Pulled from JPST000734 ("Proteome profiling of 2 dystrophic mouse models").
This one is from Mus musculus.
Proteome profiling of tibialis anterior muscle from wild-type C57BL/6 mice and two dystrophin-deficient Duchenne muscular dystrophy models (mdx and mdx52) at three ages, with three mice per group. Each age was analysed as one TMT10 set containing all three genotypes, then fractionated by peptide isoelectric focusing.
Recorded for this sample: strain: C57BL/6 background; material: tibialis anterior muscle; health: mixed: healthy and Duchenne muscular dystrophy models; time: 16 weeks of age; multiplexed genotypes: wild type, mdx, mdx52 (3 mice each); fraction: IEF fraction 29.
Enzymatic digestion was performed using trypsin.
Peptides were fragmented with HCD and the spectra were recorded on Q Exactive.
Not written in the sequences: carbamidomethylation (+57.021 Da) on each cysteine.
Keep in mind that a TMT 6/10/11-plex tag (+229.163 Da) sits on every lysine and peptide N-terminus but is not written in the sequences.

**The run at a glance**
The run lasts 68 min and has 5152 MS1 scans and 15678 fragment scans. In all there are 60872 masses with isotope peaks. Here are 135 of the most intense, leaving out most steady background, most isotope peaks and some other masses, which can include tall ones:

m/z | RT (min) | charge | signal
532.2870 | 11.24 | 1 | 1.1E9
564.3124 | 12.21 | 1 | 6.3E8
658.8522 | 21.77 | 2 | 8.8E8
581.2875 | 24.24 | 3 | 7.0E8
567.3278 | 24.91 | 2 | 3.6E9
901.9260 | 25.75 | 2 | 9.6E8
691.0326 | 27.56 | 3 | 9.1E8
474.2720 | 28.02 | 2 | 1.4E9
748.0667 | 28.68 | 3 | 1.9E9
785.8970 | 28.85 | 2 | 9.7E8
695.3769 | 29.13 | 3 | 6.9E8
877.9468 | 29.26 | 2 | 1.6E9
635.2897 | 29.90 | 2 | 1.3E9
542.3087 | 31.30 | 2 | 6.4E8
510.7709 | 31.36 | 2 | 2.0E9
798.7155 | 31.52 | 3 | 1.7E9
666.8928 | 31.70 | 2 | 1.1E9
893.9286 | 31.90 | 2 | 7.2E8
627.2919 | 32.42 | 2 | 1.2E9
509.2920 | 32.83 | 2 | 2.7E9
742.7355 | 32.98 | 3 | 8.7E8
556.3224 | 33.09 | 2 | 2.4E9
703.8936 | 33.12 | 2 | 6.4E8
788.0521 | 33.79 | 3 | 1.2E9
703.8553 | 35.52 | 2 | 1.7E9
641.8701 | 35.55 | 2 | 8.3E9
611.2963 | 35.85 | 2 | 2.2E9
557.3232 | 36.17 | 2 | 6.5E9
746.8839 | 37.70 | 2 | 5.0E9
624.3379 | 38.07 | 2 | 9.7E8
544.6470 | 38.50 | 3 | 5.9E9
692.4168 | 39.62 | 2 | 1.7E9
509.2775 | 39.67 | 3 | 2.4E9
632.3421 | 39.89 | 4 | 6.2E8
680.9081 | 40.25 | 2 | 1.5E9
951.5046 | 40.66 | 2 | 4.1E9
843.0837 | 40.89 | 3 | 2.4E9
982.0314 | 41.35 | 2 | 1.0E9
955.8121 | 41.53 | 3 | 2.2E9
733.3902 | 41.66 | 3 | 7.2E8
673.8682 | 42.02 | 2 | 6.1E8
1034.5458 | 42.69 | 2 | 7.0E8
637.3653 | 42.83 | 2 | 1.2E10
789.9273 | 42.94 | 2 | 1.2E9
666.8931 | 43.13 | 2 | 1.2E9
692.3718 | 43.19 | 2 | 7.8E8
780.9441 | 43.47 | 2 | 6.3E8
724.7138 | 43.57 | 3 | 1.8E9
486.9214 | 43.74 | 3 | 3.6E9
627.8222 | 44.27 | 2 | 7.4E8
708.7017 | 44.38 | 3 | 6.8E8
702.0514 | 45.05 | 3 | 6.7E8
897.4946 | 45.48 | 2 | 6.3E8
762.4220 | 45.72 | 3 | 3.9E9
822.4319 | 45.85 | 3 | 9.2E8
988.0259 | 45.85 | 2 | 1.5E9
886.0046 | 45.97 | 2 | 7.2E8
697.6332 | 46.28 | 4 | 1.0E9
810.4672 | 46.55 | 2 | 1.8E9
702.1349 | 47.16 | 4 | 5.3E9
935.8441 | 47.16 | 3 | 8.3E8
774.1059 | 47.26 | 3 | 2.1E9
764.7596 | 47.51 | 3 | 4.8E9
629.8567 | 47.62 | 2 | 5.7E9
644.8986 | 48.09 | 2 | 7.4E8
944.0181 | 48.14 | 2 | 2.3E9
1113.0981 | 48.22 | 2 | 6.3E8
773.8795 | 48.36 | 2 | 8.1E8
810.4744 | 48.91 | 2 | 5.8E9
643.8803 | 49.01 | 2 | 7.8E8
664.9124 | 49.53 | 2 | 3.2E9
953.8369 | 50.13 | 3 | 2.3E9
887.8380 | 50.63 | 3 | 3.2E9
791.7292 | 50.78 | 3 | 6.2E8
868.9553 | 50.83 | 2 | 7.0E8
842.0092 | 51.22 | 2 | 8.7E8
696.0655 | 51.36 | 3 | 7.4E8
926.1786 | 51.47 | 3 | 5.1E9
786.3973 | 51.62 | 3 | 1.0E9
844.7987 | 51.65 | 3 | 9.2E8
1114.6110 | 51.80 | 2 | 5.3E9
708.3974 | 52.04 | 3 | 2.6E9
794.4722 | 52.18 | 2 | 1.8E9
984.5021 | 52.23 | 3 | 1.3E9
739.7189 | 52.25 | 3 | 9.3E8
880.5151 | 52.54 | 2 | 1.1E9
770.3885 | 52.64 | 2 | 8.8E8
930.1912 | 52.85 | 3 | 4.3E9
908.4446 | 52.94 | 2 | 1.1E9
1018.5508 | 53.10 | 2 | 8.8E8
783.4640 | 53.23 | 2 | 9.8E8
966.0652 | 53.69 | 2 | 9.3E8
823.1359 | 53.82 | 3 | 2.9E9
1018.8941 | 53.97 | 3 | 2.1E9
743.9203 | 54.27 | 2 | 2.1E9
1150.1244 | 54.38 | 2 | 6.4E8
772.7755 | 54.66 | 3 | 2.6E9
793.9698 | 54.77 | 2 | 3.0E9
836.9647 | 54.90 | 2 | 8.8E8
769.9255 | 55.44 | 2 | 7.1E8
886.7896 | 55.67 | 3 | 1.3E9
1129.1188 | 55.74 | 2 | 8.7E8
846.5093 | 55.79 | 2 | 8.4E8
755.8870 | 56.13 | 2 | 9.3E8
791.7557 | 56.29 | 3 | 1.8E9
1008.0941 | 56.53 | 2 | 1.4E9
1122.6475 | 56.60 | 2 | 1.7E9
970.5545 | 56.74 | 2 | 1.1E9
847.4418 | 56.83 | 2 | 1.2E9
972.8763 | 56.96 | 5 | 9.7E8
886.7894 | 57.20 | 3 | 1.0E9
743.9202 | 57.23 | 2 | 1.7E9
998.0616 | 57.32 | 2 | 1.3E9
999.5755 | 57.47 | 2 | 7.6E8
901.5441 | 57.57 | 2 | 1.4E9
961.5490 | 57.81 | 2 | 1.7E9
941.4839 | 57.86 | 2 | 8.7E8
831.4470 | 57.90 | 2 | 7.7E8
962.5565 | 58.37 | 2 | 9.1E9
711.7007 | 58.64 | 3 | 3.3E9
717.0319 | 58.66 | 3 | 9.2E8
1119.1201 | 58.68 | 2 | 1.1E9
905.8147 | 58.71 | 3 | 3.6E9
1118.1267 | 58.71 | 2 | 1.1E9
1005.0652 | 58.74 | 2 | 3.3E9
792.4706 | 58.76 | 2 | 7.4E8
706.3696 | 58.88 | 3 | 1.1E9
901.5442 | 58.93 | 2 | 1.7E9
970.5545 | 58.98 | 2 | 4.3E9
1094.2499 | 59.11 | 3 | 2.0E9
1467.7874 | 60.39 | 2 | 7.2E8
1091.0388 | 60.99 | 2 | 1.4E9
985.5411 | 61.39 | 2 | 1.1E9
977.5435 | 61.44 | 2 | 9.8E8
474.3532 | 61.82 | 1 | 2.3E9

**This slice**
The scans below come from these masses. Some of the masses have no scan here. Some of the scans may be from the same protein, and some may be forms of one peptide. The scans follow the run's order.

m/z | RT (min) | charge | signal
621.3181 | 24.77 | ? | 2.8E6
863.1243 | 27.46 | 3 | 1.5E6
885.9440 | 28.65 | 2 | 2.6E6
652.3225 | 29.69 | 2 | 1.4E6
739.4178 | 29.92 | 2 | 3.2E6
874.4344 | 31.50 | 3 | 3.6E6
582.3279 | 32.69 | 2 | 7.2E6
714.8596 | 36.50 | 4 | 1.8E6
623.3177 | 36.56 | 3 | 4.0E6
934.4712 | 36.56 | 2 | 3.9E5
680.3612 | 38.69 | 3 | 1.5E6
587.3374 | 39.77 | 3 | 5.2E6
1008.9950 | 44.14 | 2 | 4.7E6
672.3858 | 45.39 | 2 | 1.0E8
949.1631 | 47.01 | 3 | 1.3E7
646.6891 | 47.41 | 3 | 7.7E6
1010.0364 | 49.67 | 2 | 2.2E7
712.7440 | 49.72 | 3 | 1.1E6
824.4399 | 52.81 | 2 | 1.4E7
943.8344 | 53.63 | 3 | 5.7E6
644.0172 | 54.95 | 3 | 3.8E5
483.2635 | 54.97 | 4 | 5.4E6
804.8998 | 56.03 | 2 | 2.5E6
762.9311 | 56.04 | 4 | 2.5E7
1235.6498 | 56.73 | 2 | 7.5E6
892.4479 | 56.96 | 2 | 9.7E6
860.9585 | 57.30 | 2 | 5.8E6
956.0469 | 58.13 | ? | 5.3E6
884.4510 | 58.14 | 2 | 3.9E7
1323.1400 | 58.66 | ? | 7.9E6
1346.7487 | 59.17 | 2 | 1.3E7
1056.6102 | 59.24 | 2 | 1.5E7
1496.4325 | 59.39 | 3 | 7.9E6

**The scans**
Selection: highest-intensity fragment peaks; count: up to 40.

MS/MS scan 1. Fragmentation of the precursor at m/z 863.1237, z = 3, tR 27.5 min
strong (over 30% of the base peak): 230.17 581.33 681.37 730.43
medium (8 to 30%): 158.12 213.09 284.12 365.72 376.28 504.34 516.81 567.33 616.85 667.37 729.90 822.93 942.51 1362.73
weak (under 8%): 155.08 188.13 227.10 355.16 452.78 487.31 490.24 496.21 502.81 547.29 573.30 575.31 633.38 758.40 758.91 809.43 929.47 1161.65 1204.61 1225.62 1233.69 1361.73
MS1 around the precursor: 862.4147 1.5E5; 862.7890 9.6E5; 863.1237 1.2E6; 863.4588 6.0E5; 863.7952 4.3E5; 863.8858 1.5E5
Assigned peaks: 376.28 -> y1 +K, 504.34 -> y2 +Q, 633.38 -> y3 +E, 730.43 -> y4 +P, 365.72 -> y4(2+), 942.51 -> y6 +PD, 1225.62 -> y9 +PGE, 547.29 -> b3 +STE, 452.78 -> b4(2+) +K, 516.81 -> b5(2+) +Q, 1161.65 -> b6 +E, 581.33 -> b6(2+), 616.85 -> b7(2+) +A, 1361.73 -> b8 +E, 681.37 -> b8(2+), 729.90 -> b9(2+) +P, 758.40 -> b10(2+) +G, 822.93 -> b11(2+) +E, 487.31 -> y2-NH3, 155.08 -> internal-PG, 213.09 -> internal-PD, 227.10 -> internal-EP, 284.12 -> internal-EPG, 355.16 -> internal-PEQ, 496.21 -> internal-PGEPD, 230.17 -> cleaved tag, 758.91 -> b10(2+)+i, 1362.73 -> b8+i
Putative peptide: STEKQEAEPGEPDPEQK picked at isotope +1
Match probability: 99%
Source protein: Myosin phosphatase Rho-interacting protein (Mprip, P97434)

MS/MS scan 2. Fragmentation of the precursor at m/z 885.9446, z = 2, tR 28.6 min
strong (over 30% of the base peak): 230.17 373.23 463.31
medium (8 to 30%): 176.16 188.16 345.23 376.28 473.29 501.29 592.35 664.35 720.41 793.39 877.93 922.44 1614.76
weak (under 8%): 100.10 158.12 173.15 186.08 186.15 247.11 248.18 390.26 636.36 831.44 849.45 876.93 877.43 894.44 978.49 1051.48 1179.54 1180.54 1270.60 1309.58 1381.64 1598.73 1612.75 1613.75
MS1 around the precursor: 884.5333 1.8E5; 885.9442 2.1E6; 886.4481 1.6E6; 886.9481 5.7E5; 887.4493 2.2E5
Assigned peaks: 376.28 -> y1 +K, 463.31 -> y2 +S, 592.35 -> y3 +E, 720.41 -> y4 +Q, 849.45 -> y5 +E, 978.49 -> y6 +E, 1270.60 -> y8 +YE, 373.23 -> b1 +E(+14.02), 501.29 -> b2 +Q, 664.35 -> b3 +Y, 793.39 -> b4 +E, 922.44 -> b5 +E, 1051.48 -> b6 +E, 1179.54 -> b7 +Q, 831.44 -> y5-H2O, 1381.64 -> y9-NH3, 345.23 -> a1, 473.29 -> a2, 636.36 -> a3, 894.44 -> a5, 876.93 -> precursor-H2O(2+), 877.43 -> precursor-NH3(2+), 230.17 -> cleaved tag, 877.93 -> precursor-NH3(2+)+i
Putative peptide: E(+14.02)QYEEEQESK
Match probability: 90%
Source protein: Myosin-2 (Myh2, G3UW82)

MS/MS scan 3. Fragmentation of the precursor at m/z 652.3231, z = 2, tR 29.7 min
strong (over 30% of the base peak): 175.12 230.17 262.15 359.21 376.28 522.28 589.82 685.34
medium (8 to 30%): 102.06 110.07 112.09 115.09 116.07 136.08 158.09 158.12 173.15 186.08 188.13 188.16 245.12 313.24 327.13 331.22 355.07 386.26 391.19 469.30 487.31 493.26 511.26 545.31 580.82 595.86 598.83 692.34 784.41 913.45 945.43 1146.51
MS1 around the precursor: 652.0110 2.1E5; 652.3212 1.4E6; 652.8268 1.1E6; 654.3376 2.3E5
Assigned peaks: 175.12 -> y1 +R, 262.15 -> y2 +S, 391.19 -> y3 +E, 945.43 -> y7, 359.21 -> b1 +E, 522.28 -> b2 +Y, 685.34 -> b3 +Y, 784.41 -> b4 +V, 913.45 -> b5 +E, 158.09 -> y1-NH3, 245.12 -> y2-NH3, 331.22 -> a1, 327.13 -> internal-YY, 102.06 -> imm E, 112.09 -> imm R-NH3, 136.08 -> imm Y, 230.17 -> cleaved tag
Putative peptide: EYYVEESR
Match probability: 99%
Source protein: Caveolae-associated protein 4 (Cavin4, A2AMM0)

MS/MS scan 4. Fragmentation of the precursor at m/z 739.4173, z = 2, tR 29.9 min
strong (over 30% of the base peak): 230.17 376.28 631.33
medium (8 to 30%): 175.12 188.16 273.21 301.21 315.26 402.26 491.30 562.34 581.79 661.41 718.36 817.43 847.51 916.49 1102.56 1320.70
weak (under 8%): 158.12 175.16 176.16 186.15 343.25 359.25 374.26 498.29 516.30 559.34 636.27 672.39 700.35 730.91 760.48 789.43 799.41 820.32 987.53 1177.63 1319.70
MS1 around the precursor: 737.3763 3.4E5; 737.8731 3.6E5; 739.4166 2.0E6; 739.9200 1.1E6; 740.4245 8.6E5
Assigned peaks: 376.28 -> y1 +K, 491.30 -> y2 +D, 562.34 -> y3 +A, 661.41 -> y4 +V, 760.48 -> y5 +V, 847.51 -> y6 +S, 1177.63 -> y9 +TND, 301.21 -> b1 +A, 402.26 -> b2 +T, 516.30 -> b3 +N, 631.33 -> b4 +D, 718.36 -> b5 +S, 817.43 -> b6 +V, 916.49 -> b7 +V, 987.53 -> b8 +A, 1102.56 -> b9 +D, 359.25 -> y1-NH3, 498.29 -> b3-H2O, 700.35 -> b5-H2O, 799.41 -> b6-H2O, 273.21 -> a1, 374.26 -> a2, 789.43 -> a6, 730.91 -> precursor-NH3(2+), 230.17 -> cleaved tag
Putative peptide: ATNDSVVADK
Match probability: 99%
Source protein: Proteasome subunit beta type-10 (Psmb10, O35955)

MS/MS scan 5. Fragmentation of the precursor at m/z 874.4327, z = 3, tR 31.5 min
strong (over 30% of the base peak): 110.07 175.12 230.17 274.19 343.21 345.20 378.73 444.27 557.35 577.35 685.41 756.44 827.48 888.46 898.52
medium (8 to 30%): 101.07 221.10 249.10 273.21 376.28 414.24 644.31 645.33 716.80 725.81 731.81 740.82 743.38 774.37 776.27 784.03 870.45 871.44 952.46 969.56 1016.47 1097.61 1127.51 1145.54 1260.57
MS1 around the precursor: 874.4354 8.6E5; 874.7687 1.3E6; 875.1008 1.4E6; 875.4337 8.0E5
Assigned peaks: 175.12 -> y1 +R, 274.19 -> y2 +V, 645.33 -> y6, 774.37 -> y7 +E, 1016.47 -> y9 +NQ, 345.20 -> b1 +D, 444.27 -> b2 +V, 557.35 -> b3 +L, 685.41 -> b4 +Q, 756.44 -> b5 +A, 827.48 -> b6 +A, 898.52 -> b7 +A, 969.56 -> b8 +A, 1097.61 -> b9 +Q, 1127.51 -> y10-NH3, 101.07 -> imm Q, 110.07 -> imm H, 230.17 -> cleaved tag
Putative peptide: DVLQAAAAQHQDQNQEANGEVR
Match probability: 99%
Source protein: Golgin subfamily A member 3 (Golga3, P55937)

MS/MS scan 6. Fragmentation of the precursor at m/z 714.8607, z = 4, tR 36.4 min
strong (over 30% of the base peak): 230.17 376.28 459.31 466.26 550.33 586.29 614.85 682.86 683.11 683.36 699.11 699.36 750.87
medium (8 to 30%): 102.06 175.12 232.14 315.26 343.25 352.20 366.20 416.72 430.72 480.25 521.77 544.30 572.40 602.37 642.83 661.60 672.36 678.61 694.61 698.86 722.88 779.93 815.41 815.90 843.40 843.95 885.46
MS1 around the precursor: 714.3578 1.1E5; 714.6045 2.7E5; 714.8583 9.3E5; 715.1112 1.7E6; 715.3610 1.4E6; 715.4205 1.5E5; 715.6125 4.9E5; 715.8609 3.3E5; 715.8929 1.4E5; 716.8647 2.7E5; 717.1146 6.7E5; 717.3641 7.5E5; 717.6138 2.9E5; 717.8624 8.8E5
Assigned peaks: 376.28 -> y1 +K, 366.20 -> b4(2+), 430.72 -> b5(2+) +E, 480.25 -> b6(2+) +V, 459.31 -> y2-CH4SO, 572.40 -> y3-CH4SO, 843.40 -> b5-NH3, 698.86 -> precursor-CH4SO(4+), 102.06 -> imm E, 230.17 -> cleaved tag, 699.11 -> precursor-CH4SO(4+)+i, 699.36 -> precursor-CH4SO(4+)+2i
Putative peptide: DRTEEVM(+15.99)ELTDEQRNELM(+15.99)K
Match probability: 60%
Other candidates: something else, probability 40%
Source protein: Ubiquitin carboxyl-terminal hydrolase 47 (Usp47, Q8BY87), if the peptide is right

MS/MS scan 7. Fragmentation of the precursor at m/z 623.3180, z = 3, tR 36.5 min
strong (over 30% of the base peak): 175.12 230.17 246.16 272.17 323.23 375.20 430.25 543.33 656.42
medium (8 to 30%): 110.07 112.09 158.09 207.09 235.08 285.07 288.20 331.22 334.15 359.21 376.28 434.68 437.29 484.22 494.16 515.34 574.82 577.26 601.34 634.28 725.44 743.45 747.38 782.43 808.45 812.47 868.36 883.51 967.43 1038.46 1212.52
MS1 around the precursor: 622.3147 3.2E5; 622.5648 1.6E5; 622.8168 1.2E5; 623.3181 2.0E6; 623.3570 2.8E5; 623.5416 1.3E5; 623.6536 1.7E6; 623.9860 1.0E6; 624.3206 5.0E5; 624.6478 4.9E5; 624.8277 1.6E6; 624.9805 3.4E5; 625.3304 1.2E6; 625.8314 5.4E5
Assigned peaks: 175.12 -> y1 +R, 246.16 -> y2 +A, 375.20 -> y3 +E, 577.26 -> y5 +SD, 634.28 -> y6 +G, 868.36 -> y8 +D(-18.01)H, 434.68 -> y8(2+), 967.43 -> y9 +V, 484.22 -> y9(2+), 1038.46 -> y10 +A, 1212.52 -> y12 +SS, 359.21 -> b1 +E, 430.25 -> b2 +A, 543.33 -> b3 +L, 656.42 -> b4 +L, 743.45 -> b5 +S, 747.38 -> b13(2+), 158.09 -> y1-NH3, 725.44 -> b5-H2O, 812.47 -> b6-H2O, 883.51 -> b7-H2O, 331.22 -> a1, 515.34 -> a3, 207.09 -> internal-D(-18.01)H-CO, 235.08 -> internal-D(-18.01)H, 334.15 -> internal-VD(-18.01)H, 110.07 -> imm H, 112.09 -> imm R-NH3, 230.17 -> cleaved tag
Putative peptide: EALLSSAVD(-18.01)HGSDEAR
Match probability: 90%
Source protein: T-complex protein 1 subunit beta (Cct2, P80314)

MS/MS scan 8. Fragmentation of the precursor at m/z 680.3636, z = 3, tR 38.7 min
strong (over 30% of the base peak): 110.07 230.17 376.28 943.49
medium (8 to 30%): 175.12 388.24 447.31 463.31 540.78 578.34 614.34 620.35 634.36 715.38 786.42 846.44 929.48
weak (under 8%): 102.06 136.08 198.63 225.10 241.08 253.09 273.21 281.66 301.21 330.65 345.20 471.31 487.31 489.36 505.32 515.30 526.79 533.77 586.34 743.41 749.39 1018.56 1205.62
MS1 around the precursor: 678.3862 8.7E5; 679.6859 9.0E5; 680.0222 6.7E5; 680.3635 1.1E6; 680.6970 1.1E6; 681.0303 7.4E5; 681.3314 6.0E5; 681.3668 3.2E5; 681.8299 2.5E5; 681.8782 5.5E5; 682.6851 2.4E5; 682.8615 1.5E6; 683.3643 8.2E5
Assigned peaks: 376.28 -> y1 +K, 505.32 -> y2 +E, 634.36 -> y3 +E, 749.39 -> y4 +D, 846.44 -> y5 +P, 301.21 -> b1 +A, 388.24 -> b2 +S, 614.34 -> b4 +PE, 715.38 -> b5 +T, 943.49 -> b7 +LD, 540.78 -> b8(2+) +H, 487.31 -> y2-H2O, 273.21 -> a1, 586.34 -> a4, 225.10 -> internal-DH-CO, 253.09 -> internal-DH, 102.06 -> imm E, 110.07 -> imm H, 230.17 -> cleaved tag
Putative peptide: ASPETLDHLPDEEK
Match probability: 99%
Source protein: Ubiquitin carboxyl-terminal hydrolase 2 (Usp2, O88623)

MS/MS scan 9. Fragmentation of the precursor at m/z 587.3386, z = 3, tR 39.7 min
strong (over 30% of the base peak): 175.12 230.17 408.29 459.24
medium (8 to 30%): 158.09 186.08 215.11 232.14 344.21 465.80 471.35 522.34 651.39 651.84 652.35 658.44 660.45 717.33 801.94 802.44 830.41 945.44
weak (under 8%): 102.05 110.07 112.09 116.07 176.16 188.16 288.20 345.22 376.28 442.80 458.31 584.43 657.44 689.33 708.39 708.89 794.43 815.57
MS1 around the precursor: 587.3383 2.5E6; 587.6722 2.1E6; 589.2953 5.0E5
Assigned peaks: 175.12 -> y1 +R, 232.14 -> y2 +G, 345.22 -> y3 +L, 458.31 -> y4 +L, 815.57 -> y5 +K, 408.29 -> y5(2+), 465.80 -> y6(2+) +N(+0.98), 522.34 -> y7(2+) +L, 651.39 -> y9(2+) +EE, 708.89 -> y10(2+) +D, 344.21 -> b1 +N, 459.24 -> b2 +D, 717.33 -> b4 +EE, 830.41 -> b5 +L, 945.44 -> b6 +N(+0.98), 651.84 -> b7(2+) +K, 708.39 -> b8(2+) +L, 158.09 -> y1-NH3, 215.11 -> y2-NH3, 689.33 -> a4, 471.35 -> internal-KL, 584.43 -> internal-KLL, 102.05 -> imm E, 112.09 -> imm R-NH3, 230.17 -> cleaved tag, 652.35 -> b7(2+)+i
Putative peptide: NDEELN(+0.98)KLLGR
Match probability: 99%
Source protein: Histone H2A type 1-B (H2ac4, C0HKE1) (or a close relative)

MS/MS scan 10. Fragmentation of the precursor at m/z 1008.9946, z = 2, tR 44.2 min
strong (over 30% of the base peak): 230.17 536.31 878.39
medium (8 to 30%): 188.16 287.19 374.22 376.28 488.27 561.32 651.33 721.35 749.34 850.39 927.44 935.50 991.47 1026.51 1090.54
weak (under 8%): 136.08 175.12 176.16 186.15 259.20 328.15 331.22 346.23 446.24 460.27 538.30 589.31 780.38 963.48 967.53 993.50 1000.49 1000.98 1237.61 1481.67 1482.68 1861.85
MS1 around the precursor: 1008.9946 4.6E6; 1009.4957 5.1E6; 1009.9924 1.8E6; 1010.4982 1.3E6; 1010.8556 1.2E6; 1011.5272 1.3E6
Assigned peaks: 376.28 -> y1 +K, 536.31 -> y2 +C, 651.33 -> y3 +D, 780.38 -> y4 +E, 927.44 -> y5 +F, 1026.51 -> y6 +V, 287.19 -> b1 +G, 374.22 -> b2 +S, 488.27 -> b3 +N, 589.31 -> b4 +T, 749.34 -> b5 +C, 878.39 -> b6 +E, 991.47 -> b7 +L, 1090.54 -> b8 +V, 1237.61 -> b9 +F, 1481.67 -> b11 +ED, 259.20 -> a1, 346.23 -> a2, 460.27 -> a3, 561.32 -> a4, 721.35 -> a5, 850.39 -> a6, 963.48 -> a7, 230.17 -> cleaved tag, 1482.68 -> b11+i
Putative peptide: GSNTCELVFEDCK
Match probability: 99%
Source protein: Isovaleryl-CoA dehydrogenase, mitochondrial (Ivd, Q9JHI5)

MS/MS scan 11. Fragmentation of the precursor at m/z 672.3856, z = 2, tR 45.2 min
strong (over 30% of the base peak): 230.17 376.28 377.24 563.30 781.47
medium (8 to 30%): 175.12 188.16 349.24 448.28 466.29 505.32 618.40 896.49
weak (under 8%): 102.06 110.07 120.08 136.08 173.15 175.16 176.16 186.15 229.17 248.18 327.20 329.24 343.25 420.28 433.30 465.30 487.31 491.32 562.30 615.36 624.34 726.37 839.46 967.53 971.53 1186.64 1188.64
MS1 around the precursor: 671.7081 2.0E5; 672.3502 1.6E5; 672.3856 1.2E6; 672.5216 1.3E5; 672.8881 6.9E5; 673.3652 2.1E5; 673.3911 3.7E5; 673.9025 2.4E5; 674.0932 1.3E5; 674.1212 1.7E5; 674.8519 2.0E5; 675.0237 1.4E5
Assigned peaks: 376.28 -> y1 +K, 505.32 -> y2 +E, 618.40 -> y3 +I, 781.47 -> y4 +Y, 896.49 -> y5 +N(+0.98), 967.53 -> y6 +A, 377.24 -> b1 +F, 448.28 -> b2 +A, 563.30 -> b3 +N(+0.98), 726.37 -> b4 +Y, 839.46 -> b5 +I, 487.31 -> y2-H2O, 349.24 -> a1, 420.28 -> a2, 102.06 -> imm E, 120.08 -> imm F, 136.08 -> imm Y, 230.17 -> cleaved tag
Putative peptide: FAN(+0.98)YIEK
Match probability: 99%
Source protein: Desmin (Des, P31001)

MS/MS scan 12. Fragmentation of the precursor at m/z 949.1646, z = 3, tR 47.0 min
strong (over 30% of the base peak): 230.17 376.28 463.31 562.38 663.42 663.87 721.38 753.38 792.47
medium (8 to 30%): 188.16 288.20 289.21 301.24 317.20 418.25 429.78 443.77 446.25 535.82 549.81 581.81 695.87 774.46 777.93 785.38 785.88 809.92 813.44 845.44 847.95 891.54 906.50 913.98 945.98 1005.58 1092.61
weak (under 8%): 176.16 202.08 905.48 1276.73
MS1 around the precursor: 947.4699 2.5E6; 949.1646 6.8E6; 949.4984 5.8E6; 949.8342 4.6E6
Assigned peaks: 376.28 -> y1 +K, 463.31 -> y2 +S, 562.38 -> y3 +V, 663.42 -> y4 +T, 792.47 -> y5 +E, 891.54 -> y6 +V, 1005.58 -> y7 +N, 1092.61 -> y8 +S, 1276.73 -> y10 +LA, 317.20 -> b1 +S, 446.25 -> b2 +E, 785.38 -> b9(2+), 774.46 -> y5-H2O, 289.21 -> a1, 418.25 -> a2, 202.08 -> internal-SN, 230.17 -> cleaved tag, 785.88 -> b9(2+)+i
Putative peptide: SEM(+15.99)KM(+15.99)EIDDLASNVETVSK
Match probability: 99%
Source protein: Myosin-2 (Myh2, G3UW82)

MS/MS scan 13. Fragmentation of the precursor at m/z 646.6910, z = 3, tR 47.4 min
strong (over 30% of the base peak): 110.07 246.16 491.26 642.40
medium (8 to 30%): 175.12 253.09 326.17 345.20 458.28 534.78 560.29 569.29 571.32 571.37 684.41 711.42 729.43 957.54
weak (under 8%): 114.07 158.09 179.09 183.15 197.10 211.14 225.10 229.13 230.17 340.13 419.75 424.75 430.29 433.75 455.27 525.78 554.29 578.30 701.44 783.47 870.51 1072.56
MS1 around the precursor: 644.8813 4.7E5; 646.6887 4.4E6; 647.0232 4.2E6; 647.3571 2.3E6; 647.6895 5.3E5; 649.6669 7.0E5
Assigned peaks: 175.12 -> y1 +R, 246.16 -> y2 +A, 571.32 -> y5 +PLD, 684.41 -> y6 +I, 783.47 -> y7 +V, 870.51 -> y8 +S, 957.54 -> y9 +S, 1072.56 -> y10 +D, 345.20 -> b1 +D, 458.28 -> b2 +I, 571.37 -> b3 +L, 642.40 -> b4 +A, 729.43 -> b5 +S, 433.75 -> b6(2+) +H, 491.26 -> b7(2+) +D, 534.78 -> b8(2+) +S, 578.30 -> b9(2+) +S, 158.09 -> y1-NH3, 229.13 -> y2-NH3, 554.29 -> y5-NH3, 711.42 -> b5-H2O, 424.75 -> b6-H2O(2+), 525.78 -> b8-H2O(2+), 569.29 -> b9-H2O(2+), 430.29 -> a2, 701.44 -> a5, 183.15 -> internal-IP-CO, 197.10 -> internal-SH-CO, 211.14 -> internal-IP, 225.10 -> internal-SH, 253.09 -> internal-HD, 326.17 -> internal-PLD, 340.13 -> internal-SHD, 110.07 -> imm H, 230.17 -> cleaved tag
Putative peptide: DILASHDSSVIPLDAR
Match probability: 99%
Source protein: Conserved oligomeric Golgi complex subunit 6 (Cog6, A0A0R4J0L5)

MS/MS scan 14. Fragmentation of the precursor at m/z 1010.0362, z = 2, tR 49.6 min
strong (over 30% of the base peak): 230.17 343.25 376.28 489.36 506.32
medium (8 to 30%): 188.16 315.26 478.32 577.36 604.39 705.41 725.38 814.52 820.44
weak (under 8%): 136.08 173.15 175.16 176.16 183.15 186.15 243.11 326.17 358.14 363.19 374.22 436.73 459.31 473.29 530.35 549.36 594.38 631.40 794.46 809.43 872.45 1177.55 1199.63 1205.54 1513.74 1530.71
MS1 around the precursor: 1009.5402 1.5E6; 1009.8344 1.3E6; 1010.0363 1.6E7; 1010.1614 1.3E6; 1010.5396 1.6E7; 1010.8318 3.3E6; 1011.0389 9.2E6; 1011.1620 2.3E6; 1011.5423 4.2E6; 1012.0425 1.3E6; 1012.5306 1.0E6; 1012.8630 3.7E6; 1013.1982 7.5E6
Assigned peaks: 376.28 -> y1 +K, 489.36 -> y2 +I, 604.39 -> y3 +D, 814.52 -> y5 +PI, 1199.63 -> y9, 343.25 -> b1 +L, 506.32 -> b2 +Y, 577.36 -> b3 +A, 705.41 -> b4 +Q, 820.44 -> b5 +D, 1205.54 -> b9, 1530.71 -> b12 +PID, 315.26 -> a1, 478.32 -> a2, 549.36 -> a3, 1177.55 -> a9, 326.17 -> internal-PID, 136.08 -> imm Y, 230.17 -> cleaved tag
Putative peptide: LYAQDAD(-18.01)GCPIDIK
Match probability: 85%
Other candidates: something else, probability 15%
Source protein: Filamin-C (Flnc, Q8VHX6)

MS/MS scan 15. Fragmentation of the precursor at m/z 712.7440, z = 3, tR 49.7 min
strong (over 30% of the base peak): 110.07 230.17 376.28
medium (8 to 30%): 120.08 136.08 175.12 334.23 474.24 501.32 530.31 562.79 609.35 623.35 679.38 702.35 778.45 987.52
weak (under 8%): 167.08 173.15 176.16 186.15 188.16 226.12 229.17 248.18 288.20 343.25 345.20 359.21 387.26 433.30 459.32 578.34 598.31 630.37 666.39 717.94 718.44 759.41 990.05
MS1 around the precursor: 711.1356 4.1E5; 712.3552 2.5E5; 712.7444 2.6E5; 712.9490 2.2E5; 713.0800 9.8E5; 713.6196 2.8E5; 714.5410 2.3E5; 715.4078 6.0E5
Assigned peaks: 376.28 -> y1 +K, 578.34 -> y3 +SD, 679.38 -> y4 +T, 778.45 -> y5 +V, 717.94 -> y8(2+) +KWI, 359.21 -> b1 +E, 474.24 -> b2 +D, 702.35 -> b4 +LD, 530.31 -> b5(2+) +K, 623.35 -> b6(2+) +W, 230.17 -> cleaved tag, 718.44 -> y8(2+)+i
Putative peptide: EDLDKWIVTSDK
Match probability: 99%
Source protein: Complex I intermediate-associated protein 30, mitochondrial (Ndufaf1, Q9CWX2)

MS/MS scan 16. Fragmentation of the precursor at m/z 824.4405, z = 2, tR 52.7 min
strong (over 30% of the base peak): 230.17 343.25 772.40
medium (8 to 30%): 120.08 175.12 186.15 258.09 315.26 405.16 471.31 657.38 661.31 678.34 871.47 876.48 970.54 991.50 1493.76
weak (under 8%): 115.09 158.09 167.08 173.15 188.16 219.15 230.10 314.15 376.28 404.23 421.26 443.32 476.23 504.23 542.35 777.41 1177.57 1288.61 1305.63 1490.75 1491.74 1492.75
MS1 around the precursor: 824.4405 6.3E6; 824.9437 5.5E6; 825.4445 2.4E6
Assigned peaks: 175.12 -> y1 +R, 421.26 -> y3 +FV, 678.34 -> y5 +PC, 777.41 -> y6 +V, 876.48 -> y7 +V, 991.50 -> y8 +D, 1177.57 -> y10 +AD, 1305.63 -> y11 +Q, 343.25 -> b1 +I, 471.31 -> b2 +Q, 542.35 -> b3 +A, 657.38 -> b4 +D, 772.40 -> b5 +D, 871.47 -> b6 +V, 970.54 -> b7 +V, 158.09 -> y1-NH3, 404.23 -> y3-NH3, 661.31 -> y5-NH3, 1288.61 -> y11-NH3, 315.26 -> a1, 443.32 -> a2, 230.10 -> internal-PC-CO, 258.09 -> internal-PC, 405.16 -> internal-PCF, 504.23 -> internal-VPCF, 120.08 -> imm F, 230.17 -> cleaved tag
Putative peptide: IQADDVVPCFVR
Match probability: 99%
Source protein: Nitric oxide synthase 1 (Nos1, Q9Z0J4)

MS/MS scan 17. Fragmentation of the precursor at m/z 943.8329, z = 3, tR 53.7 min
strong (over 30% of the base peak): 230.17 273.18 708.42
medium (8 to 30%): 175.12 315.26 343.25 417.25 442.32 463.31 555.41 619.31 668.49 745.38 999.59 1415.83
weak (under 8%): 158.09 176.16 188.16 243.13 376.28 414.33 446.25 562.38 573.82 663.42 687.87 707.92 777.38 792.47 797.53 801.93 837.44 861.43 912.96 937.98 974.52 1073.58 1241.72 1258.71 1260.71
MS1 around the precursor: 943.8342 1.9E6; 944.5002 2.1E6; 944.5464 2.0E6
Assigned peaks: 376.28 -> y1 +K, 463.31 -> y2 +S, 562.38 -> y3 +V, 663.42 -> y4 +T, 792.47 -> y5 +E, 446.25 -> b2 +SE, 777.38 -> b9(2+), 912.96 -> b12(2+) +LAS, 273.18 -> y3-NH3(2+), 573.82 -> y9-NH3(2+), 687.87 -> y11-NH3(2+), 745.38 -> y12-NH3(2+), 801.93 -> y13-NH3(2+), 230.17 -> cleaved tag
Putative peptide: SEMKM(+15.99)EIDDLASNVETVSK
Match probability: 50%
Other candidates: SEM(+15.99)KMEIDDLASNVETVSK, probability 40%
Positional isomers that this scan does not fully resolve.
Source protein: Myosin-2 (Myh2, G3UW82)

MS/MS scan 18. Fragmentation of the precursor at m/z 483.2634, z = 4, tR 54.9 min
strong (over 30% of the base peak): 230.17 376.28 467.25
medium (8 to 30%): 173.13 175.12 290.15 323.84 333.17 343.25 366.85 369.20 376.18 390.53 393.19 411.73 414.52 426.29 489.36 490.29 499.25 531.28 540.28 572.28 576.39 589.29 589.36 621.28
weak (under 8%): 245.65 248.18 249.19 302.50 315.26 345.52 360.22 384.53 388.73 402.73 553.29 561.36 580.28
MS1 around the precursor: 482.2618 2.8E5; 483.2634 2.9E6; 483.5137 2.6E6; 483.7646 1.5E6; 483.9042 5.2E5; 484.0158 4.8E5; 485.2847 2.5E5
Assigned peaks: 376.28 -> y1 +K, 489.36 -> y2 +I, 576.39 -> y3 +S, 343.25 -> b1 +I, 490.29 -> b2 +M(+15.99), 589.36 -> b3 +V, 426.29 -> b2-CH4SO, 315.26 -> a1, 561.36 -> a3, 230.17 -> cleaved tag
Putative peptide: IM(+15.99)VALGEEDLSIK plus a calcium ion in place of two protons (+37.947 Da), site not determined
Match probability: 90%
Source protein: [Pyruvate dehydrogenase (acetyl-transferring)] kinase isozyme 2, mitochondrial (Pdk2, Q9JK42)

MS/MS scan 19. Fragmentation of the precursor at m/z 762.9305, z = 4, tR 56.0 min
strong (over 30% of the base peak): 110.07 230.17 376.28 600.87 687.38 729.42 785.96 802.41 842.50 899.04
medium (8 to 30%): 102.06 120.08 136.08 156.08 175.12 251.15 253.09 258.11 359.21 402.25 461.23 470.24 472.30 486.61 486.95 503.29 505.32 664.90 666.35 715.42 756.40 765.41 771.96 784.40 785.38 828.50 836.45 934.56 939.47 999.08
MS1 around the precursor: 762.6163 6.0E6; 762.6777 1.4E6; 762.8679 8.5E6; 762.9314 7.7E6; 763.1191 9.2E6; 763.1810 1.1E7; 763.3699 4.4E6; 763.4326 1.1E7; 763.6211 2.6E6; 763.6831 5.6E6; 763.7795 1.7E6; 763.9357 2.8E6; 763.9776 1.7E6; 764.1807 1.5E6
Assigned peaks: 175.12 -> y1 +R, 402.25 -> y3 +QV, 687.38 -> y6 +GVE, 802.41 -> y7 +N(+0.98), 939.47 -> y8 +H, 470.24 -> y8(2+), 359.21 -> b1 +E, 472.30 -> b2 +I, 600.87 -> b6(2+), 664.90 -> b7(2+) +Q, 729.42 -> b8(2+) +E, 785.96 -> b9(2+) +L, 842.50 -> b10(2+) +I, 899.04 -> b11(2+) +L, 934.56 -> b12(2+) +A, 999.08 -> b13(2+) +E, 784.40 -> y7-H2O, 785.38 -> y7-NH3, 461.23 -> y8-H2O(2+), 251.15 -> internal-IH, 253.09 -> internal-HN(+0.98), 258.11 -> internal-QE, 102.06 -> imm E, 110.07 -> imm H, 230.17 -> cleaved tag
Putative peptide: EIEELKQELILAEIHN(+0.98)GVEQVR
Match probability: 99%
Source protein: Aminoacyl tRNA synthase complex-interacting multifunctional protein 1 (Aimp1, P31230)

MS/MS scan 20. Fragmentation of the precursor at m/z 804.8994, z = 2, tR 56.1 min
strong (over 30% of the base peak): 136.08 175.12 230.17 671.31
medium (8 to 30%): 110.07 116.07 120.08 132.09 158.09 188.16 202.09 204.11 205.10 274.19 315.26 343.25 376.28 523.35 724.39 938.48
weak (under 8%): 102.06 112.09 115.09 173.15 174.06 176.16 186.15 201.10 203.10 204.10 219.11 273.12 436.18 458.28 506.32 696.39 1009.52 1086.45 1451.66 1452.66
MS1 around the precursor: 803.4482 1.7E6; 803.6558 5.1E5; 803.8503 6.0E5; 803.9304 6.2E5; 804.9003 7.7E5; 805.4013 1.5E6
Assigned peaks: 175.12 -> y1 +R, 671.31 -> y5, 343.25 -> b1 +L, 506.32 -> b2 +Y, 724.39 -> b3 +W(+31.99), 938.48 -> b5 +VD, 1009.52 -> b6 +A, 158.09 -> y1-NH3, 273.12 -> y2-NH3, 436.18 -> y3-NH3, 1086.45 -> y8-NH3, 315.26 -> a1, 696.39 -> a3, 219.11 -> internal-AF, 112.09 -> imm R-NH3, 120.08 -> imm F, 136.08 -> imm Y, 230.17 -> cleaved tag
Putative peptide: LYW(+31.99)VDAFYDR
Match probability: 90%
Source protein: Prolow-density lipoprotein receptor-related protein 1 (Lrp1, Q91ZX7)

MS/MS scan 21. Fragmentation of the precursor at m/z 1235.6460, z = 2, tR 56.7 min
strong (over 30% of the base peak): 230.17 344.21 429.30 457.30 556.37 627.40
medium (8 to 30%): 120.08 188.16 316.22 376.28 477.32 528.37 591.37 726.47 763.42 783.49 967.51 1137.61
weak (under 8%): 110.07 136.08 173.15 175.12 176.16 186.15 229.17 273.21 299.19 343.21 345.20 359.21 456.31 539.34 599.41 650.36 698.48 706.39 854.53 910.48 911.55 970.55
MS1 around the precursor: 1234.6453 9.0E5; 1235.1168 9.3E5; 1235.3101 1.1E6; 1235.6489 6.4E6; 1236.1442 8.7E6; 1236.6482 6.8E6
Assigned peaks: 376.28 -> y1 +K, 477.32 -> y2 +T, 591.37 -> y3 +N, 706.39 -> y4 +D, 763.42 -> y5 +G, 910.48 -> y6 +F, 967.51 -> y7 +G, 1137.61 -> y9 +GL, 344.21 -> b1 +N, 457.30 -> b2 +I, 556.37 -> b3 +V, 627.40 -> b4 +A, 726.47 -> b5 +V, 783.49 -> b6 +G, 854.53 -> b7 +A, 911.55 -> b8 +G, 539.34 -> b3-NH3, 316.22 -> a1, 429.30 -> a2, 528.37 -> a3, 599.41 -> a4, 698.48 -> a5, 120.08 -> imm F, 230.17 -> cleaved tag
Putative peptide: NIVAVGAGFCDGLGFGDNTK
Match probability: 99%
Source protein: Glycerol-3-phosphate dehydrogenase [NAD(+)], cytoplasmic (Gpd1, P13707)

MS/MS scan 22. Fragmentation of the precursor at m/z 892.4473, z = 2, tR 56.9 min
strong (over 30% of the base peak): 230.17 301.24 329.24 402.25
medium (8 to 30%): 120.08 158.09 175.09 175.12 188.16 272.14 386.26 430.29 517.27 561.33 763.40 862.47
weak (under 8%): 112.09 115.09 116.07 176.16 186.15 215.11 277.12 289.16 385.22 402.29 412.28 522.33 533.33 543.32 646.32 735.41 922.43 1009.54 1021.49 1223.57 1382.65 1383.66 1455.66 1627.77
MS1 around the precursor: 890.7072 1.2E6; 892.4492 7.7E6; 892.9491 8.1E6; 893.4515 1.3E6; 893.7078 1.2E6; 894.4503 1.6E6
Assigned peaks: 175.12 -> y1 +R, 289.16 -> y3 +GG, 402.25 -> y4 +I, 517.27 -> y5 +D, 646.32 -> y6 +E, 922.43 -> y8 +FE, 1021.49 -> y9 +V, 1223.57 -> y10 +W(+15.99), 1455.66 -> y12 +TM, 329.24 -> b1 +V, 430.29 -> b2 +T, 561.33 -> b3 +M, 763.40 -> b4 +W(+15.99), 862.47 -> b5 +V, 1009.54 -> b6 +F, 1382.65 -> b9 +EED, 158.09 -> y1-NH3, 215.11 -> y2-NH3, 272.14 -> y3-NH3, 385.22 -> y4-NH3, 412.28 -> b2-H2O, 543.32 -> b3-H2O, 301.24 -> a1, 402.29 -> a2, 533.33 -> a3, 735.41 -> a4, 277.12 -> internal-FE, 112.09 -> imm R-NH3, 120.08 -> imm F, 230.17 -> cleaved tag, 1383.66 -> b9+i
Putative peptide: VTMW(+15.99)VFEEDIGGR
Match probability: 95%
Source protein: Glycerol-3-phosphate dehydrogenase [NAD(+)], cytoplasmic (Gpd1, P13707)

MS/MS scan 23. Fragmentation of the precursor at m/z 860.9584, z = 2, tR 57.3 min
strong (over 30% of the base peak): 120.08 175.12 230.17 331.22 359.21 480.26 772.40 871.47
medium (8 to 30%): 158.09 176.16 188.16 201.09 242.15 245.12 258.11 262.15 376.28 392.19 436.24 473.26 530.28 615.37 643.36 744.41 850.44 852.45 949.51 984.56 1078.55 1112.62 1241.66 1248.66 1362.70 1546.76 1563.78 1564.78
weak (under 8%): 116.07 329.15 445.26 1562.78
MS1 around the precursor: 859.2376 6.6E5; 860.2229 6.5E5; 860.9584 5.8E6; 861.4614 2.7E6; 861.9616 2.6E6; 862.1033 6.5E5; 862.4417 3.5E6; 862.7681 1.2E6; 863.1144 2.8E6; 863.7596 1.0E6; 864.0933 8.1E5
Assigned peaks: 175.12 -> y1 +R, 262.15 -> y2 +S, 480.26 -> y4 +AF, 850.44 -> y7 +LQE, 949.51 -> y8 +V, 1078.55 -> y9 +E, 1248.66 -> y11 +GL, 1362.70 -> y12 +N, 359.21 -> b1 +E, 473.26 -> b2 +N, 530.28 -> b3 +G, 643.36 -> b4 +L, 772.40 -> b5 +E, 871.47 -> b6 +V, 984.56 -> b7 +L, 1112.62 -> b8 +Q, 1241.66 -> b9 +E, 158.09 -> y1-NH3, 245.12 -> y2-NH3, 392.19 -> y3-NH3, 331.22 -> a1, 445.26 -> a2, 615.37 -> a4, 744.41 -> a5, 852.45 -> precursor-NH3(2+), 201.09 -> internal-EA, 242.15 -> internal-LQ, 258.11 -> internal-QE, 329.15 -> internal-QEA, 120.08 -> imm F, 230.17 -> cleaved tag
Putative peptide: ENGLEVLQEAFSR
Match probability: 99%
Source protein: DnaJ heat shock protein family (Hsp40) member C13 (Dnajc13, D4AFX7)

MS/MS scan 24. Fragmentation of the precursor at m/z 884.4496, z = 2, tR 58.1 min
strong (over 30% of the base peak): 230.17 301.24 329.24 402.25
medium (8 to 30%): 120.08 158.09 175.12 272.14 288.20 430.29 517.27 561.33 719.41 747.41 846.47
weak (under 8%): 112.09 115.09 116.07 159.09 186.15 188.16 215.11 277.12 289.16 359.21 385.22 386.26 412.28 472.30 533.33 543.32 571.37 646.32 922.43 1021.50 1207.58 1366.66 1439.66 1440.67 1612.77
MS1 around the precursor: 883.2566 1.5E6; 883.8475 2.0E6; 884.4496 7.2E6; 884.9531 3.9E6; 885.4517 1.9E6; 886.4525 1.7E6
Compared with scan 22, the neutral mass is about 16.00 Da lighter. Shared peaks include scan 22's b3, y1, y3, y4, y5, y6, y8 and y9. Shifted by that mass: scan 22's b4 to 747.41, b5 to 846.47, b9 to 1366.66, y10 to 1207.58, y12 to 1439.66.
Assigned peaks: 175.12 -> y1 +R, 289.16 -> y3 +GG, 402.25 -> y4 +I, 517.27 -> y5 +D, 646.32 -> y6 +E, 922.43 -> y8 +FE, 1021.50 -> y9 +V, 1207.58 -> y10 +W, 1439.66 -> y12 +TM, 329.24 -> b1 +V, 430.29 -> b2 +T, 561.33 -> b3 +M, 747.41 -> b4 +W, 846.47 -> b5 +V, 1366.66 -> b9, 158.09 -> y1-NH3, 215.11 -> y2-NH3, 272.14 -> y3-NH3, 385.22 -> y4-NH3, 412.28 -> b2-H2O, 543.32 -> b3-H2O, 301.24 -> a1, 533.33 -> a3, 719.41 -> a4, 277.12 -> internal-FE, 112.09 -> imm R-NH3, 120.08 -> imm F, 159.09 -> imm W, 230.17 -> cleaved tag, 1440.67 -> y12+i
Putative peptide: VTMWVFEEDIGGR
Match probability: 99%
Source protein: Glycerol-3-phosphate dehydrogenase [NAD(+)], cytoplasmic (Gpd1, P13707)

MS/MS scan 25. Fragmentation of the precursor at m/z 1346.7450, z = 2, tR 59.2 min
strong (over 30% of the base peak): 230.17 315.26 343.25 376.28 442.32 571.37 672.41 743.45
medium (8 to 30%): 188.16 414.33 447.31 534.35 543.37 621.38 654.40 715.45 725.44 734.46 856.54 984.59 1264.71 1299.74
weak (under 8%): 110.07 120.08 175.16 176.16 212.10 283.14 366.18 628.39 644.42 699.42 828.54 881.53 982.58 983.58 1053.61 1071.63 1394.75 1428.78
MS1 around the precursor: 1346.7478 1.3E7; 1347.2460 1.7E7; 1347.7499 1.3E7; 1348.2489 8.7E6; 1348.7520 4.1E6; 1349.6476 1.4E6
Assigned peaks: 376.28 -> y1 +K, 447.31 -> y2 +A, 534.35 -> y3 +S, 621.38 -> y4 +S, 734.46 -> y5 +L, 881.53 -> y6 +F, 982.58 -> y7 +T, 1053.61 -> y8 +A, 1264.71 -> y11 +PGG, 343.25 -> b1 +L, 442.32 -> b2 +V, 571.37 -> b3 +E, 672.41 -> b4 +T, 743.45 -> b5 +A, 856.54 -> b6 +I, 984.59 -> b7 +Q, 1071.63 -> b8 +S, 1299.74 -> b10 +LD, 1428.78 -> b11 +E, 654.40 -> b4-H2O, 725.44 -> b5-H2O, 315.26 -> a1, 414.33 -> a2, 543.37 -> a3, 644.42 -> a4, 715.45 -> a5, 828.54 -> a6, 212.10 -> internal-PGG, 283.14 -> internal-PGGA, 120.08 -> imm F, 230.17 -> cleaved tag, 983.58 -> y7+i
Putative peptide: LVETAIQSLDEPGGATFLSSAK
Match probability: 99%
Source protein: E3 ubiquitin-protein ligase TRIM63 (Trim63, Q38HM4)

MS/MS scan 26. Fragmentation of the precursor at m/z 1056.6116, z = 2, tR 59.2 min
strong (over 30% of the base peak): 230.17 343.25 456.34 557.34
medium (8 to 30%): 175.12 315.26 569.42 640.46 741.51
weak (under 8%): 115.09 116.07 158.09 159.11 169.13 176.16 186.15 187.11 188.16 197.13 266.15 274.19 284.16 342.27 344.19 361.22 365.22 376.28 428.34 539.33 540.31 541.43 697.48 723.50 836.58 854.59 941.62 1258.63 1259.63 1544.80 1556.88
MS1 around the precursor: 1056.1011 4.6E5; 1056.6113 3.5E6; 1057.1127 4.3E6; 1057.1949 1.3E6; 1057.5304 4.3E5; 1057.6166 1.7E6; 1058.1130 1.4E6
Assigned peaks: 175.12 -> y1 +R, 274.19 -> y2 +V, 361.22 -> y3 +S, 557.34 -> y5 +PV, 1258.63 -> y11, 343.25 -> b1 +L, 456.34 -> b2 +L, 569.42 -> b3 +L, 640.46 -> b4 +A, 741.51 -> b5 +T, 854.59 -> b6 +I, 941.62 -> b7 +S, 158.09 -> y1-NH3, 344.19 -> y3-NH3, 539.33 -> y5-H2O, 540.31 -> y5-NH3, 723.50 -> b5-H2O, 836.58 -> b6-H2O, 315.26 -> a1, 428.34 -> a2, 541.43 -> a3, 159.11 -> internal-VS-CO, 169.13 -> internal-PV-CO, 187.11 -> internal-VS, 197.13 -> internal-PV, 266.15 -> internal-PVS-H2O, 284.16 -> internal-PVS, 230.17 -> cleaved tag, 1259.63 -> y11+i
Putative peptide: LLLATISEQELDPVSVR
Match probability: 99%
Source protein: Integrin alpha-7 (Itga7, Q61738)

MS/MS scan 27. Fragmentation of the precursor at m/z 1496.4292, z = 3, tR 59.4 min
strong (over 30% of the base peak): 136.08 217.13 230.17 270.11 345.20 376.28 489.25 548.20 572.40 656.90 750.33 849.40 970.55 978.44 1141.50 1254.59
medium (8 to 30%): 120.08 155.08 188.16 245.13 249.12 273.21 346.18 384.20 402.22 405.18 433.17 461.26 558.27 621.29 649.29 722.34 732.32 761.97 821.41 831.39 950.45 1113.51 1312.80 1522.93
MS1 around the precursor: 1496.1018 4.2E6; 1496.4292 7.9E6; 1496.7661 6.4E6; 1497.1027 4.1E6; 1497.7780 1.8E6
Assigned peaks: 376.28 -> y1 +K, 572.40 -> y3 +PV, 1312.80 -> y10, 656.90 -> y10(2+), 1522.93 -> y12 +PI, 761.97 -> y12(2+), 345.20 -> b1 +D, 402.22 -> b2 +G, 489.25 -> b3 +S, 649.29 -> b4 +C, 750.33 -> b5 +T, 849.40 -> b6 +V, 978.44 -> b7 +E, 1141.50 -> b8 +Y, 1254.59 -> b9 +I, 732.32 -> b5-H2O, 831.39 -> b6-H2O, 461.26 -> a3, 621.29 -> a4, 722.34 -> a5, 821.41 -> a6, 950.45 -> a7, 1113.51 -> a8, 155.08 -> internal-PG, 217.13 -> internal-PF-CO, 245.13 -> internal-PF, 249.12 -> internal-FT, 270.11 -> internal-PGD, 346.18 -> internal-PFT, 433.17 -> internal-PGDY, 548.20 -> internal-PGDYD, 120.08 -> imm F, 136.08 -> imm Y, 230.17 -> cleaved tag
Putative peptide: DGSCTVEYIPFTPGDYDVN(+0.98)ITFGGQPIPGSPFRVPVK picked at isotope +1
Match probability: 65%
Other candidates: DGSCTVEYIPFTPGDYDVNITFGGQ(+0.98)PIPGSPFRVPVK picked at isotope +1, probability 20%; DGSCTVEYIPFTPGDYDVNITFGGQPIPGSPFRVPVK picked at isotope +2, probability 5%
Either deamidation, or the instrument picked a heavier isotope.
Source protein: Filamin-C (Flnc, Q8VHX6)

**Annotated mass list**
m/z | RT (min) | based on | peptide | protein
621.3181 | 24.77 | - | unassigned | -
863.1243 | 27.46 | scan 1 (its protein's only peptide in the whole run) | STEKQEAEPGEPDPEQK picked at isotope +1 | Mprip (rests on one peptide)
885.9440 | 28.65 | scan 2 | E(+14.02)QYEEEQESK | Myh2
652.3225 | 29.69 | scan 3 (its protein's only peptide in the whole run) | EYYVEESR | Cavin4 (rests on one peptide)
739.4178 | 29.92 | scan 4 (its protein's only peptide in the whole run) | ATNDSVVADK | Psmb10 (rests on one peptide)
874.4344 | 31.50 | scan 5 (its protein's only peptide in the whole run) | DVLQAAAAQHQDQNQEANGEVR | Golga3 (rests on one peptide)
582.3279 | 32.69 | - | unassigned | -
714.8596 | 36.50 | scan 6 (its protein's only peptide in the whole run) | DRTEEVM(+15.99)ELTDEQRNELM(+15.99)K (uncertain) | Usp47, if the peptide is right (rests on one peptide)
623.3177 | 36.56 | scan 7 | EALLSSAVD(-18.01)HGSDEAR | Cct2
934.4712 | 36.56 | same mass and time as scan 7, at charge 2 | EALLSSAVD(-18.01)HGSDEAR | Cct2
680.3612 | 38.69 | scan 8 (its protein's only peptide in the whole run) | ASPETLDHLPDEEK | Usp2 (rests on one peptide)
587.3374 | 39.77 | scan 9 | NDEELN(+0.98)KLLGR | H2ac4 (or a close relative)
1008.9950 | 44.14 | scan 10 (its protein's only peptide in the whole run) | GSNTCELVFEDCK | Ivd (rests on one peptide)
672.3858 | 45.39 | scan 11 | FAN(+0.98)YIEK | Des
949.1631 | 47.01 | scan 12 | SEM(+15.99)KM(+15.99)EIDDLASNVETVSK | Myh2
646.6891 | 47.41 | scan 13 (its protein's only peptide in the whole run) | DILASHDSSVIPLDAR | Cog6 (rests on one peptide)
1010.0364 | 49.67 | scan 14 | LYAQDAD(-18.01)GCPIDIK | Flnc
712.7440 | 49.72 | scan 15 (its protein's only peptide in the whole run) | EDLDKWIVTSDK | Ndufaf1 (rests on one peptide)
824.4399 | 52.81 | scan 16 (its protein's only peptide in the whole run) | IQADDVVPCFVR | Nos1 (rests on one peptide)
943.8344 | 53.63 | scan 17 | SEMKM(+15.99)EIDDLASNVETVSK (site uncertain) | Myh2
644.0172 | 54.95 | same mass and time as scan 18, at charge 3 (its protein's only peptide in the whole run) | IM(+15.99)VALGEEDLSIK, carrying a calcium ion in place of two protons (+37.947 Da) at an undetermined site | Pdk2 (rests on one peptide)
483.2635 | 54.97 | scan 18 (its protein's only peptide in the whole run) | IM(+15.99)VALGEEDLSIK with a calcium ion in place of two protons (+37.947 Da) (unlocalised) | Pdk2 (rests on one peptide)
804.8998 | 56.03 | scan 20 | LYW(+31.99)VDAFYDR | Lrp1
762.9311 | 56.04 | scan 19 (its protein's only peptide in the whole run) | EIEELKQELILAEIHN(+0.98)GVEQVR | Aimp1 (rests on one peptide)
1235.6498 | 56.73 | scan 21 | NIVAVGAGFCDGLGFGDNTK | Gpd1
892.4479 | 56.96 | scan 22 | VTMW(+15.99)VFEEDIGGR | Gpd1
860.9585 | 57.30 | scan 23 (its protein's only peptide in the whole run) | ENGLEVLQEAFSR | Dnajc13 (rests on one peptide)
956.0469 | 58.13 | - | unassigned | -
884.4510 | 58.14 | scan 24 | VTMWVFEEDIGGR | Gpd1
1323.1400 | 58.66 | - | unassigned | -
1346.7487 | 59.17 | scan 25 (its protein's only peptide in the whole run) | LVETAIQSLDEPGGATFLSSAK | Trim63 (rests on one peptide)
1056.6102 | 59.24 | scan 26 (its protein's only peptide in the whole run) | LLLATISEQELDPVSVR | Itga7 (rests on one peptide)
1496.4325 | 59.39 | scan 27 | DGSCTVEYIPFTPGDYDVN(+0.98)ITFGGQPIPGSPFRVPVK picked at isotope +1 (uncertain) | Flnc

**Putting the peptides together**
- Scans 2, 12 and 17: 2 peptides of Myosin-2 (Myh2, G3UW82). These scans cover residues 1229-1247 and 1352-1361 of its 1942 residues.
- Scans 14 and 27: 2 peptides of Filamin-C (Flnc, Q8VHX6). These scans cover residues 705-718 and 1403-1439 of its 2726 residues.
- Scans 21, 22 and 24: 2 peptides of Glycerol-3-phosphate dehydrogenase [NAD(+)], cytoplasmic (Gpd1, P13707). These scans cover residues 36-48 and 205-224 of its 349 residues.